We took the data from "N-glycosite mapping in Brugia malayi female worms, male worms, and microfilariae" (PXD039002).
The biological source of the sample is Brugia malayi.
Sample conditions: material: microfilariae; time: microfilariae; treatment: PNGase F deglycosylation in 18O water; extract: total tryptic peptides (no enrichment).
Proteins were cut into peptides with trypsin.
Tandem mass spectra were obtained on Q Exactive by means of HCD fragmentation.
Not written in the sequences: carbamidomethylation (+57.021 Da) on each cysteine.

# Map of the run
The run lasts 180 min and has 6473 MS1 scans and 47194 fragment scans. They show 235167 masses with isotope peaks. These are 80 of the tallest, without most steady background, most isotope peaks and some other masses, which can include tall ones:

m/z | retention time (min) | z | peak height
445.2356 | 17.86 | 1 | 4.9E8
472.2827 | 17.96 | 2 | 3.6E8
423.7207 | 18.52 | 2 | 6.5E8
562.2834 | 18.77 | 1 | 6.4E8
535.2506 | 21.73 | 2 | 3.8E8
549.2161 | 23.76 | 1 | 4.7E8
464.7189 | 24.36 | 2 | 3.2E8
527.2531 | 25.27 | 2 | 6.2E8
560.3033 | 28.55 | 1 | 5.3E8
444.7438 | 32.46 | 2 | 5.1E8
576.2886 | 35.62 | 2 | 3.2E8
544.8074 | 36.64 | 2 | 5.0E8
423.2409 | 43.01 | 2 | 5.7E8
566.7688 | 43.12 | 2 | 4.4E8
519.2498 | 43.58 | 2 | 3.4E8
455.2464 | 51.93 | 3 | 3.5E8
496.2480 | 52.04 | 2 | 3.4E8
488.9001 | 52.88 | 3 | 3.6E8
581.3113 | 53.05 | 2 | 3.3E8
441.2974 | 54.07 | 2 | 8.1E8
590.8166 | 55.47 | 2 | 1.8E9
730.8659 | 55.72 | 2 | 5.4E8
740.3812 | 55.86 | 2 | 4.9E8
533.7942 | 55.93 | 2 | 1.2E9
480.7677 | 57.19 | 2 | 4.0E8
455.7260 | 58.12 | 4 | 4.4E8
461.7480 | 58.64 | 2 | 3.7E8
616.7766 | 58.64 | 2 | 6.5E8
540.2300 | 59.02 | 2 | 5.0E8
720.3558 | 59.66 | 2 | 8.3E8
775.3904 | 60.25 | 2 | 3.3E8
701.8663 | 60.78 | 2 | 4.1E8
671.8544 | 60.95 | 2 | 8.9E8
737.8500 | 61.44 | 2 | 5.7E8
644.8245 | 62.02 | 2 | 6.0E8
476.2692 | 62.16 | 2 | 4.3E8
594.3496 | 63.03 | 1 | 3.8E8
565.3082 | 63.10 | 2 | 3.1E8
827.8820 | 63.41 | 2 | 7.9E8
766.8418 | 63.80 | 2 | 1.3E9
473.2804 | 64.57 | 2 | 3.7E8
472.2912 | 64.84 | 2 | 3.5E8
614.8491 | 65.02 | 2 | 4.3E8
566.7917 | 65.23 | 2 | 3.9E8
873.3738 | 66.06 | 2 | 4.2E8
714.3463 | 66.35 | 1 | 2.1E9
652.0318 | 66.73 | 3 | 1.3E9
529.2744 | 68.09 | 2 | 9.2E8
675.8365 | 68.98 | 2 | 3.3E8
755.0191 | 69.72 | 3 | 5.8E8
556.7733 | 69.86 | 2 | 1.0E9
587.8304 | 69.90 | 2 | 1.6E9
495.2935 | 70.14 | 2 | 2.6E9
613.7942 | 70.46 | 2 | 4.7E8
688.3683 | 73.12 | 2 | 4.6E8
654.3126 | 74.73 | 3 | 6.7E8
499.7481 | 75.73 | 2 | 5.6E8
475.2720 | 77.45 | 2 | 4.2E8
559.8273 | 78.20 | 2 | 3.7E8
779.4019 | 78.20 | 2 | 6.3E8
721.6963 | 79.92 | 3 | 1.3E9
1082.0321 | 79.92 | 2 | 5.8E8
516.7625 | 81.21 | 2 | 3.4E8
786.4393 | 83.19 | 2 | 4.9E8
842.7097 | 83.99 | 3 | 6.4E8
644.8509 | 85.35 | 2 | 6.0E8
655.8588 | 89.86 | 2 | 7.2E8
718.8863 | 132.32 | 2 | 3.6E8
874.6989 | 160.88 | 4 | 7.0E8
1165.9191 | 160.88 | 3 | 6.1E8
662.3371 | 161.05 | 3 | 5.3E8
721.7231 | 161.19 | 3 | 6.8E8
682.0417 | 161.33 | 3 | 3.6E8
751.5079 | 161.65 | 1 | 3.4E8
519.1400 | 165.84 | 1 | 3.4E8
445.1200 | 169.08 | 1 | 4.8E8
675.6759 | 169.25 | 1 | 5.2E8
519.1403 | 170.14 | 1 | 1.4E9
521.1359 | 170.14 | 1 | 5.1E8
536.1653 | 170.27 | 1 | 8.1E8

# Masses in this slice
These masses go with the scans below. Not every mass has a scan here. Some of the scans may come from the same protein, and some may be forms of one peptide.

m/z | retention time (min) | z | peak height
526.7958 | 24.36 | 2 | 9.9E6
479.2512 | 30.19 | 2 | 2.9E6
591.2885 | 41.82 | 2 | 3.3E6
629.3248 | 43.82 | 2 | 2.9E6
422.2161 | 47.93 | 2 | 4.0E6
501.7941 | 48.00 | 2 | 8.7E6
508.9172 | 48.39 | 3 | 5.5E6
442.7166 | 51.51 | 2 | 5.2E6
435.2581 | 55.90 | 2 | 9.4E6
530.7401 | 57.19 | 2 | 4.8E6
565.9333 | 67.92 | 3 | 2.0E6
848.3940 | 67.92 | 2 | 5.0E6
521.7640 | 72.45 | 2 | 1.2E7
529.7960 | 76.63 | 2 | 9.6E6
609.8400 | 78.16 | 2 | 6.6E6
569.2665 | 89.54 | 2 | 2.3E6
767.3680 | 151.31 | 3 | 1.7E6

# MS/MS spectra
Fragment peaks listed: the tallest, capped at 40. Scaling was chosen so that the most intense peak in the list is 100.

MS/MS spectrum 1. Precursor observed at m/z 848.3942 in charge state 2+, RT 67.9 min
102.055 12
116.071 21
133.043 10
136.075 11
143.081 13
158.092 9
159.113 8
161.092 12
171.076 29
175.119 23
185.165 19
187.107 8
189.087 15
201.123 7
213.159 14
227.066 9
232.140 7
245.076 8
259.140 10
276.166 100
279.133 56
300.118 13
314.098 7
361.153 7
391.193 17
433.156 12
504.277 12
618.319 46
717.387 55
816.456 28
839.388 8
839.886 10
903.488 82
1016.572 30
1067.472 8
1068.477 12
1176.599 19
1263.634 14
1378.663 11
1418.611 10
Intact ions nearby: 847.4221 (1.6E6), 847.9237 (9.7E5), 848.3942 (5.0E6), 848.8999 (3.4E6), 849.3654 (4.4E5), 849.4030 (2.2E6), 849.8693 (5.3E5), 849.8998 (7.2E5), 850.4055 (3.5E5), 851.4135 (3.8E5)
Ions assigned: y2 at 276.166; y8 at 903.488; y6 at 717.387; y5 at 618.319; y9 at 1016.572; b2-H2O at 171.076; y7 at 816.456; y1 at 175.119; y10 at 1176.599; y3 at 391.193; b2 at 189.087; y11 at 1263.634; b3-H2O at 300.118; y4 at 504.277; b4 at 433.156; a2 at 161.092; immonium E at 102.055; y12 at 1378.663; immonium C(cam) at 133.043; prec-NH3^2 at 839.886; y2-NH3 at 259.140; y1-NH3 at 158.092; int(ED-H2O) at 227.066; int(SV) at 187.107; int(SV-CO) at 159.113; int(ED) at 245.076; prec-H2O^2 at 839.388; int(LS) at 201.123; int(SCL) at 361.153
Sequence: STEDSCLSVVNLDTR 0.99

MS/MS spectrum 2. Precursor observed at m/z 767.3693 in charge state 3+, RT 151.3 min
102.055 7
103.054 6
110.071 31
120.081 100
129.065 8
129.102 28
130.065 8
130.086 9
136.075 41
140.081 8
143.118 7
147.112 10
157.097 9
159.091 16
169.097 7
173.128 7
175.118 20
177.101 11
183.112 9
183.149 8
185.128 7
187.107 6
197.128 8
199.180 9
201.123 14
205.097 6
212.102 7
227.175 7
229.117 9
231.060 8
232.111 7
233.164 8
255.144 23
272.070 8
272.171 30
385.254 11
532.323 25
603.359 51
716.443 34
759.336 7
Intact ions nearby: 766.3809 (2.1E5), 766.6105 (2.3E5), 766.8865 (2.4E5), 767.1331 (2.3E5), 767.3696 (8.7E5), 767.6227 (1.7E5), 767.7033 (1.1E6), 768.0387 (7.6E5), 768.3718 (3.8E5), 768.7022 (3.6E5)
Ions assigned: none made
Sequence: no peptide assigned

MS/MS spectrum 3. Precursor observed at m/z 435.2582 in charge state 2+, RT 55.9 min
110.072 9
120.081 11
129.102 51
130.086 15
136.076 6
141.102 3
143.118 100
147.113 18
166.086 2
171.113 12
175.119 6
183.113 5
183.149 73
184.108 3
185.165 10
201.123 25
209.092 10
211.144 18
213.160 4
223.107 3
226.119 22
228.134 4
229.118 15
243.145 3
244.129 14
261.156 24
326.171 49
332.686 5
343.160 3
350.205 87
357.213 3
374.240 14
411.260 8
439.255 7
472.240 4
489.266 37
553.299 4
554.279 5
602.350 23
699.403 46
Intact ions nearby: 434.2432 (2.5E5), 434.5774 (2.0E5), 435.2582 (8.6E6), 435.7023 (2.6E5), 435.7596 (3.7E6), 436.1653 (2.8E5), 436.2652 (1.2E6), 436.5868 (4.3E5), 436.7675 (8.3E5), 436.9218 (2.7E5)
Ions assigned: a2 at 143.118; y6^2 at 350.205; int(LP-CO) at 183.149; y1-H2O at 129.102; int(PID) at 326.171; y6 at 699.403; y4 at 489.266; int(ID-CO) at 201.123; y2 at 261.156; y5 at 602.350; int(LP) at 211.144; y1 at 147.113; int(ID) at 229.118; y1-NH3 at 130.086; y2-NH3 at 244.129; y3 at 374.240; b2 at 171.113; int(LPID) at 439.255; int(LN) at 228.134; y4-NH3 at 472.240; int(PIDLN) at 553.299; int(DLN) at 343.160; y3-NH3 at 357.213; y2-H2O at 243.145
Sequence: GLPIDLNK 0.99

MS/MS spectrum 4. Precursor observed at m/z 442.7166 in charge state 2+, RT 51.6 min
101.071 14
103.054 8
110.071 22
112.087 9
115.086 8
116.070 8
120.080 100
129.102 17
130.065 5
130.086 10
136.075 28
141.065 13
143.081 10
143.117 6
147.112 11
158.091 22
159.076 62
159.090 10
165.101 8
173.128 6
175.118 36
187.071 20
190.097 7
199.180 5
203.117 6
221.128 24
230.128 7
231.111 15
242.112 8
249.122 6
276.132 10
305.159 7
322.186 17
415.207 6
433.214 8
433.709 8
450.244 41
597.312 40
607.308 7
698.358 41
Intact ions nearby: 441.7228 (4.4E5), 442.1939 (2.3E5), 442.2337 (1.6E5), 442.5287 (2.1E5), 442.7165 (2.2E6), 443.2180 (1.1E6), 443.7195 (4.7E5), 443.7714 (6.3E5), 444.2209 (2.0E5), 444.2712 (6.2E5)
Ions assigned: immonium F at 120.080; a2 at 159.076; y3 at 450.244; y5 at 698.358; y4 at 597.312; y1 at 175.118; int(TF-CO) at 221.128; y1-NH3 at 158.091; b2 at 187.071; y2 at 322.186; int(TF-H2O) at 231.111; immonium Q at 101.071; int(FQ) at 276.132; immonium R-NH3 at 112.087; prec-H2O^2 at 433.709; y3-NH3 at 433.214; y2-NH3 at 305.159; int(TF) at 249.122
Sequence: DATFQFR 0.99

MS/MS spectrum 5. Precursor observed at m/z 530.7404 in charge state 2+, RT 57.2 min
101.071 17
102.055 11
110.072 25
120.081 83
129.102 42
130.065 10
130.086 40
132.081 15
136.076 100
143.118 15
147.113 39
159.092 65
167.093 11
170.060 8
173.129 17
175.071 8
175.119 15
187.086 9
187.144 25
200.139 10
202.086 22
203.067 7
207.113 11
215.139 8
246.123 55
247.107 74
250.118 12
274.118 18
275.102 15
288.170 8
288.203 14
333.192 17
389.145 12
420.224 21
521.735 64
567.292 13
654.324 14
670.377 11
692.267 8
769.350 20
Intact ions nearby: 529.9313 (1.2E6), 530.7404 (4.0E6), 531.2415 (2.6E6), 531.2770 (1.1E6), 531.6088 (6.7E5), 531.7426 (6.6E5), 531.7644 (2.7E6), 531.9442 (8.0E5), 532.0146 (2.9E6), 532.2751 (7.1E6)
Ions assigned: immonium Y at 136.076; immonium F at 120.081; immonium W at 159.092; prec-H2O^2 at 521.735; y1-H2O at 129.102; y1-NH3 at 130.086; y1 at 147.113; y3 at 420.224; y6 at 769.350; b2-H2O at 274.118; y2 at 333.192; a1 at 101.071; b2-NH3 at 275.102; y5 at 654.324; y4 at 567.292; b3-H2O at 389.145; int(DS-CO) at 175.071; int(DS) at 203.067
Sequence: QYDSFSWK 0.99

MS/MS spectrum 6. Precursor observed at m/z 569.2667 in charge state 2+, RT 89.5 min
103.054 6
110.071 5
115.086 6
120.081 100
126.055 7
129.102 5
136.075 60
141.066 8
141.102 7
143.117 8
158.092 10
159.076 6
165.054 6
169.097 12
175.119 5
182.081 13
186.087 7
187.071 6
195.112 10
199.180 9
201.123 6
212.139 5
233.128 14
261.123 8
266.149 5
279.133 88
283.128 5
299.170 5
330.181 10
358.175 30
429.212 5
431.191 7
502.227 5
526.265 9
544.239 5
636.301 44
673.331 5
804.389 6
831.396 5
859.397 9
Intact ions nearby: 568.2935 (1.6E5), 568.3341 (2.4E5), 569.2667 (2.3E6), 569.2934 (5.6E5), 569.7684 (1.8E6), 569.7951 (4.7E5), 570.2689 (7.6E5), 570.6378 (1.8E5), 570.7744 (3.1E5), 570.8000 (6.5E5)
Ions assigned: immonium F at 120.081; y2 at 279.133; immonium Y at 136.075; y5 at 636.301; int(PPY) at 358.175; y1 at 182.081; int(PA) at 169.097; int(PP) at 195.112; b8 at 859.397; int(PAPPY) at 526.265; y2-H2O at 261.123; int(PA-CO) at 141.102; b4 at 431.191; y7 at 804.389; a2 at 159.076; b2 at 187.071; b5 at 502.227; int(APPY) at 429.212; a8 at 831.396; int(PAP) at 266.149
Sequence: ADFPAPPYPY 0.99

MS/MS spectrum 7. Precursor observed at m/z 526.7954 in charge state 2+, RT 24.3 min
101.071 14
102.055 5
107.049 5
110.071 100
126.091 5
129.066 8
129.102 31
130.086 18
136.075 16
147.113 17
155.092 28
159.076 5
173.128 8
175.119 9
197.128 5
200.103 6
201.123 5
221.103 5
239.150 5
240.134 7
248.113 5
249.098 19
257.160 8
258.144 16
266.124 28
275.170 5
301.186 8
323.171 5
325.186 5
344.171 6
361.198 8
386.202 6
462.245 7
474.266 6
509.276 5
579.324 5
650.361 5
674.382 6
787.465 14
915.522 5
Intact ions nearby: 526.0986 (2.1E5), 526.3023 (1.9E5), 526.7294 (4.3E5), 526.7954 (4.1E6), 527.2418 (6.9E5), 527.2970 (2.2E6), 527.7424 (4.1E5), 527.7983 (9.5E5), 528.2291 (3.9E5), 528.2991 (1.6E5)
Ions assigned: immonium H at 110.071; y1-H2O at 129.102; b2 at 266.124; b2-NH3 at 249.098; y1-NH3 at 130.086; y1 at 147.113; y2-NH3 at 258.144; y7 at 787.465; immonium Q at 101.071; int(TV-CO) at 173.128; b3-H2O at 361.198; y2-H2O at 257.160; b4-H2O at 462.245; y6 at 674.382; y4 at 474.266; int(AQ) at 200.103; y3-NH3 at 386.202; y8 at 915.522; b2-H2O at 248.113; b6 at 650.361; b5 at 579.324; y2 at 275.170; int(TV) at 201.123
Sequence: HQLTVAQQK 0.99

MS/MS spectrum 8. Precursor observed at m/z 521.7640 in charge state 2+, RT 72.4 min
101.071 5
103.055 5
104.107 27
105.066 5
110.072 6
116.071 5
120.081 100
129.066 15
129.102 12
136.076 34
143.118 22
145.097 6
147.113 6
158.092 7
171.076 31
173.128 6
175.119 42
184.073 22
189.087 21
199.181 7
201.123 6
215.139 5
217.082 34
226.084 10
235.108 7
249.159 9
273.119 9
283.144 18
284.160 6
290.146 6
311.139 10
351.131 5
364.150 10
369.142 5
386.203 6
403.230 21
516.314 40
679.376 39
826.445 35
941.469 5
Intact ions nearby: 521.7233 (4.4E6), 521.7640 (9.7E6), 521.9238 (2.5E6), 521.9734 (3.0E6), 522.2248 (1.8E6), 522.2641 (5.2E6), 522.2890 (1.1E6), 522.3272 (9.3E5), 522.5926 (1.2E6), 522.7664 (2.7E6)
Ions assigned: immonium F at 120.081; y1 at 175.119; y4 at 516.314; y5 at 679.376; y6 at 826.445; immonium Y at 136.076; b2 at 217.082; a2 at 189.087; y3 at 403.230; int(FY-CO) at 283.144; b3 at 364.150; int(FY) at 311.139; y2-NH3 at 273.119; y1-NH3 at 158.092; y2 at 290.146; y3-NH3 at 386.203; y7 at 941.469
Sequence: TDFYILDR 0.99

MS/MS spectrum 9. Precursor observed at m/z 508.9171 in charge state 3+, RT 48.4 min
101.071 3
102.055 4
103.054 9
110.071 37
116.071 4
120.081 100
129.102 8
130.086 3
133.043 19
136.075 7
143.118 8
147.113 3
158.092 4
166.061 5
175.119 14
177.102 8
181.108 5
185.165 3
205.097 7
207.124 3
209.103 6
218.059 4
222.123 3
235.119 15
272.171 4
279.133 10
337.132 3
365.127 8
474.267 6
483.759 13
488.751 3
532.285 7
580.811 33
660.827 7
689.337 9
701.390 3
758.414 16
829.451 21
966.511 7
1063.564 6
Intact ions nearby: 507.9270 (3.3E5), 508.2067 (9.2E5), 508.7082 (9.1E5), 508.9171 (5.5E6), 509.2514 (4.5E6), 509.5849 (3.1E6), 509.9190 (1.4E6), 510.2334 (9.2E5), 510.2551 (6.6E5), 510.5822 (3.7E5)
Ions assigned: immonium F at 120.081; immonium H at 110.071; y12^2 at 580.811; y9 at 829.451; immonium C(cam) at 133.043; y8 at 758.414; int(PH) at 235.119; y1 at 175.119; y10^2 at 483.759; y14^2 at 689.337; a2 at 177.102; b3 at 365.127; b2 at 205.097; y11^2 at 532.285; y10 at 966.511; y13^2 at 660.827; int(HA) at 209.103; y4 at 474.267; y11 at 1063.564; int(HA-CO) at 181.108; int(GC) at 218.059; immonium E at 102.055; y1-NH3 at 158.092; int(PH-CO) at 207.124; y7 at 701.390; a3 at 337.132
Sequence: FGCPPHAGGGIGLER 0.99

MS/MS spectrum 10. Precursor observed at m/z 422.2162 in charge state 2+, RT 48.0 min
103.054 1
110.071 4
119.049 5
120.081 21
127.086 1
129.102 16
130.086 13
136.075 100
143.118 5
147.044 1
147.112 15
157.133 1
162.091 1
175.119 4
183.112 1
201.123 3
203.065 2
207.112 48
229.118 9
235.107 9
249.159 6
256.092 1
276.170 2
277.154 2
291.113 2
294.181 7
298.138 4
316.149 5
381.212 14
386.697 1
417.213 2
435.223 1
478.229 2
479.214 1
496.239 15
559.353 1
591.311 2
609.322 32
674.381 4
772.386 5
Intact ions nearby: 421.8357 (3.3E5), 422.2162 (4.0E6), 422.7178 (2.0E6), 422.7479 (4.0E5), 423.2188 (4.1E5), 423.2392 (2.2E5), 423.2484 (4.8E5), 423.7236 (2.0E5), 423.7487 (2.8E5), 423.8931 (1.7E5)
Ions assigned: immonium Y at 136.075; a2 at 207.112; y5 at 609.322; immonium F at 120.081; y1-H2O at 129.102; y1 at 147.112; y4 at 496.239; y3 at 381.212; y1-NH3 at 130.086; b2 at 235.107; int(ID) at 229.118; y2 at 294.181; int(IDS) at 316.149; y6 at 772.386; int(IDS-H2O) at 298.138; int(ID-CO) at 201.123; int(DS) at 203.065; y2-NH3 at 277.154; y4-H2O at 478.229; y5-H2O at 591.311; y2-H2O at 276.170; y4-NH3 at 479.214; y6^2 at 386.697
Sequence: AYIDSFK 0.99

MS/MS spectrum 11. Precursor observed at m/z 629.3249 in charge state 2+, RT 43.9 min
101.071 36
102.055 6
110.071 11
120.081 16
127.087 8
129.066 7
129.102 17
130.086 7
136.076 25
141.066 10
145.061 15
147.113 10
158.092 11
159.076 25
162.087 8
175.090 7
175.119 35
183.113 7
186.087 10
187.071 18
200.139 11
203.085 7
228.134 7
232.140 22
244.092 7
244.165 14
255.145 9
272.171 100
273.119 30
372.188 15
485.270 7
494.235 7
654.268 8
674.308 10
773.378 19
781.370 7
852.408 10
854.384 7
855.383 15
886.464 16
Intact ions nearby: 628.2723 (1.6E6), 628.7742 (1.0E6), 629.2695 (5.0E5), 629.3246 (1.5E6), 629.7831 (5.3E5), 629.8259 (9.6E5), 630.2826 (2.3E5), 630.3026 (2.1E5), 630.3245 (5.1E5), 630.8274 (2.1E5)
Ions assigned: y2 at 272.171; immonium Q at 101.071; y1 at 175.119; b3 at 273.119; int(DA-CO) at 159.076; y7 at 773.378; int(DA) at 187.071; y8 at 886.464; b2 at 145.061; b4 at 372.188; y1-NH3 at 158.092; int(QV-CO) at 200.139; y6 at 674.308; int(GQ) at 186.087; y2-NH3 at 255.145; int(QV) at 228.134; b5 at 485.270
Sequence: SGQVIVDATDPR 0.99

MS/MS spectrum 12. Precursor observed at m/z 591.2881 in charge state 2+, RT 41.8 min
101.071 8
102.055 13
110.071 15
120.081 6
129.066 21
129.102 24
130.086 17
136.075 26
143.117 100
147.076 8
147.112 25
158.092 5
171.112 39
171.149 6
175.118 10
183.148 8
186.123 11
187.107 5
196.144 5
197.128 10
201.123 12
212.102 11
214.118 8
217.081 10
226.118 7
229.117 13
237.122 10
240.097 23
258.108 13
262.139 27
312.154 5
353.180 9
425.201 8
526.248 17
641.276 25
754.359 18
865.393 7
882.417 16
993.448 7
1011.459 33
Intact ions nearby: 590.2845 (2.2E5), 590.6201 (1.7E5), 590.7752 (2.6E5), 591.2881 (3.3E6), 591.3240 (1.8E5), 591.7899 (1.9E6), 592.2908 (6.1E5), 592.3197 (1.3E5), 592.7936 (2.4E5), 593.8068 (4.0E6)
Ions assigned: a2 at 143.117; b2 at 171.112; y8 at 1011.459; y2 at 262.139; immonium Y at 136.075; y1 at 147.112; y5 at 641.276; y1-H2O at 129.102; int(EQ-H2O) at 240.097; y6 at 754.359; y4 at 526.248; y1-NH3 at 130.086; y7 at 882.417; int(VE) at 229.117; immonium E at 102.055; int(EQ) at 258.108; int(VE-CO) at 201.123; int(DT) at 217.081; y3 at 425.201; immonium Q at 101.071; y7-NH3 at 865.393; y8-H2O at 993.448
Sequence: AVEQLDTYDK 0.99

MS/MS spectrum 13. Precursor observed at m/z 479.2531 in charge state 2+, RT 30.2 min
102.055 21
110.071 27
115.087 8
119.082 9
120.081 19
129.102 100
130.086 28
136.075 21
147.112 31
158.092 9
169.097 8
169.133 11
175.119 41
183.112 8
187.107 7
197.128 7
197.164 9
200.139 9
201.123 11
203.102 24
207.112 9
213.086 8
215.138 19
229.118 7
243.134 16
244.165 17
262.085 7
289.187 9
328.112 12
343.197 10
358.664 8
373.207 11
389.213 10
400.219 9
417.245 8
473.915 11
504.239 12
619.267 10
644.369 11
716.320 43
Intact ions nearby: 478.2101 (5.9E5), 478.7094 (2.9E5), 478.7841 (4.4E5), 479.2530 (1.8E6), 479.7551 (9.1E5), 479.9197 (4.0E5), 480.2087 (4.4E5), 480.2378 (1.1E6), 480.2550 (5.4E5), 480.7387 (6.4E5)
Ions assigned: y6 at 716.320; y1 at 175.119; y4 at 504.239; int(PDD) at 328.112; y5 at 619.267; y3 at 389.213; y1-NH3 at 158.092; y6^2 at 358.664
Sequence: KLPDDVDR 0.99

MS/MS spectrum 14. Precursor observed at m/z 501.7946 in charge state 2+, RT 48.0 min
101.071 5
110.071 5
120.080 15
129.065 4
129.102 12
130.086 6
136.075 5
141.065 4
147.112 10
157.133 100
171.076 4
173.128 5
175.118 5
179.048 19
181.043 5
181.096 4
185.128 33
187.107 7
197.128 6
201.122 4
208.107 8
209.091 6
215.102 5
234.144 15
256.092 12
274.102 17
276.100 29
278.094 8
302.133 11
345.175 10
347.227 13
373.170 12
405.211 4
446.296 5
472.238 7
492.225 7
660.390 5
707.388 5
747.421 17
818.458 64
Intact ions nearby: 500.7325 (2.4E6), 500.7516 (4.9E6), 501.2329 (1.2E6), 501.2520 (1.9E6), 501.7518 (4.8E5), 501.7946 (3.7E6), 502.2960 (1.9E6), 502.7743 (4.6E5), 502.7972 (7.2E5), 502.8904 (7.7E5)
Ions assigned: a2 at 157.133; y8 at 818.458; b2 at 185.128; y7 at 747.421; int(ASD) at 274.102; y2 at 234.144; y3 at 347.227; int(ASD-H2O) at 256.092; int(ASDV) at 373.170; y1-H2O at 129.102; int(SDV) at 302.133; y1 at 147.112; int(DV-CO) at 187.107; y1-NH3 at 130.086; int(LS-CO) at 173.128; int(DV) at 215.102; y4 at 446.296; y6 at 660.390; int(LS) at 201.122
Sequence: AIASDVVLSK 0.99

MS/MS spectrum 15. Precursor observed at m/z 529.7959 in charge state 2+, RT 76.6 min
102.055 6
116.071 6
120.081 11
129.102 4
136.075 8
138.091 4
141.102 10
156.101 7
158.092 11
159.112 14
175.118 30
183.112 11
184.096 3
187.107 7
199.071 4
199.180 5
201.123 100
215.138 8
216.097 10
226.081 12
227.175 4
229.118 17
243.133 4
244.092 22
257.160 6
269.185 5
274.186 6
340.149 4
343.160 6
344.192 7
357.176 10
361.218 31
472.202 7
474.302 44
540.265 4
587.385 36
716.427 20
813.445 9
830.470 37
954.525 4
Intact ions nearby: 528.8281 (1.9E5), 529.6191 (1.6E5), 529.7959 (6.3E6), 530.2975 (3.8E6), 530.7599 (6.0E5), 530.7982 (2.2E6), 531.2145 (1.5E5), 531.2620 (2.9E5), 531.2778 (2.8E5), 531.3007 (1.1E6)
Ions assigned: a2 at 201.123; y4 at 474.302; y7 at 830.470; y5 at 587.385; y3 at 361.218; y1 at 175.118; int(NE) at 244.092; y6 at 716.427; b2 at 229.118; int(SV-CO) at 159.112; int(NE-H2O) at 226.081; y1-NH3 at 158.092; int(LNE) at 357.176; int(NE-CO) at 216.097; y7-NH3 at 813.445; int(EL-CO) at 215.138; int(SV) at 187.107; b4 at 472.202; y3-NH3 at 344.192; b3 at 343.160; y2-NH3 at 257.160; y2 at 274.186; immonium E at 102.055; int(LI-CO) at 199.180; int(EL) at 243.133; int(LI) at 227.175
Sequence: DLNELISVR 0.99

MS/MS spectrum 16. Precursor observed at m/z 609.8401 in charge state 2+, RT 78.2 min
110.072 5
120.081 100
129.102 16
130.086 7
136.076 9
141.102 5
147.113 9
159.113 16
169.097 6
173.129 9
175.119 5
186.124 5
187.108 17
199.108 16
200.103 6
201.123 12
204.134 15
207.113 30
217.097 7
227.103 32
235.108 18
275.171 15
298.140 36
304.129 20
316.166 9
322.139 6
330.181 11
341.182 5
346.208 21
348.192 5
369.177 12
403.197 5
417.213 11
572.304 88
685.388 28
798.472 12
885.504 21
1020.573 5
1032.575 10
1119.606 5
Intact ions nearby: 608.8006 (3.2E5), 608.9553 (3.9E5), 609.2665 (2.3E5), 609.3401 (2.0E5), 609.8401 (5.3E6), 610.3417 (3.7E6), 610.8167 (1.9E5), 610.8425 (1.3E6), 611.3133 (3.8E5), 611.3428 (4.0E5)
Ions assigned: immonium F at 120.081; y6 at 572.304; int(PEA) at 298.140; int(PE) at 227.103; int(SF-CO) at 207.113; y7 at 685.388; y4 at 346.208; y9 at 885.504; int(SFS-H2O) at 304.129; int(SF) at 235.108; b2 at 187.108; y1-H2O at 129.102; int(PE-CO) at 199.108; a2 at 159.113; y3 at 275.171; y2 at 204.134; y8 at 798.472; int(PEAA) at 369.177; int(SL) at 201.123; int(FSL-H2O) at 330.181; y10 at 1032.575; int(SL-CO) at 173.129; b3-H2O at 316.166; y1 at 147.113; y1-NH3 at 130.086; int(SF-H2O) at 217.097; int(AAG) at 200.103; int(SFS) at 322.139; b2-H2O at 169.097; b4-H2O at 403.197; y2-H2O at 186.124; y11 at 1119.606; int(FSL) at 348.192
Sequence: VSFSLIPEAAGK 0.99

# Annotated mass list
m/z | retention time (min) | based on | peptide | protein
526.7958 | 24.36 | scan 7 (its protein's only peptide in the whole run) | HQLTVAQQK | Bm2332 (A0A0H5S4W3) (rests on one peptide)
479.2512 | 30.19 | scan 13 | KLPDDVDR | Bma-unc-115
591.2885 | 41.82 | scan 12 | AVEQLDTYDK | Bma-unc-115
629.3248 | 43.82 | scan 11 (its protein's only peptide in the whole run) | SGQVIVDATDPR | bma-rhi-1 (rests on one peptide)
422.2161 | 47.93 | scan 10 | AYIDSFK | bma-dars-1
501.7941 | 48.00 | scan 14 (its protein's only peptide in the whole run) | AIASDVVLSK | bma-vha-4 (rests on one peptide)
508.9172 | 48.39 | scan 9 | FGCPPHAGGGIGLER | bma-dars-1
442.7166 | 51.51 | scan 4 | DATFQFR | Bma-cerk-1
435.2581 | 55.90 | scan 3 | GLPIDLNK | Bma-cerk-1
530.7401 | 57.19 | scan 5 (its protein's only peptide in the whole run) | QYDSFSWK | bma-tmed-12 (rests on one peptide)
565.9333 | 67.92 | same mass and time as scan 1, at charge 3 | STEDSCLSVVNLDTR | bma-dars-1
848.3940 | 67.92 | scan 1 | STEDSCLSVVNLDTR | bma-dars-1
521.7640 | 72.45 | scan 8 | TDFYILDR | bma-dars-1
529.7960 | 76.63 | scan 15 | DLNELISVR | Bma-cerk-1
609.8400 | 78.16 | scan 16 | VSFSLIPEAAGK | Bma-cerk-1
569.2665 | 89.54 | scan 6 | ADFPAPPYPY | Bma-unc-115
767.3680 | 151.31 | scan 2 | not assigned | -

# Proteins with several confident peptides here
- Scans 1, 8, 9 and 10: 4 peptides of Aspartate--tRNA ligase, cytoplasmic (bma-dars-1, A0A0H5SBN9). These scans cover residues 199-213, 420-427 and 488-509 of its 535 residues.
- Scans 3, 4, 15 and 16: 4 peptides of DAGKc domain-containing protein (Bma-cerk-1, A0A4E9FJB7). These scans cover residues 81-89, 98-105, 365-376 and 521-527 of its 569 residues.
- Scans 6, 12 and 13: 3 peptides of BMA-UNC-115, isoform b (Bma-unc-115, A0A0J9XTQ3). These scans cover residues 386-395, 434-443 and 621-628 of its 669 residues.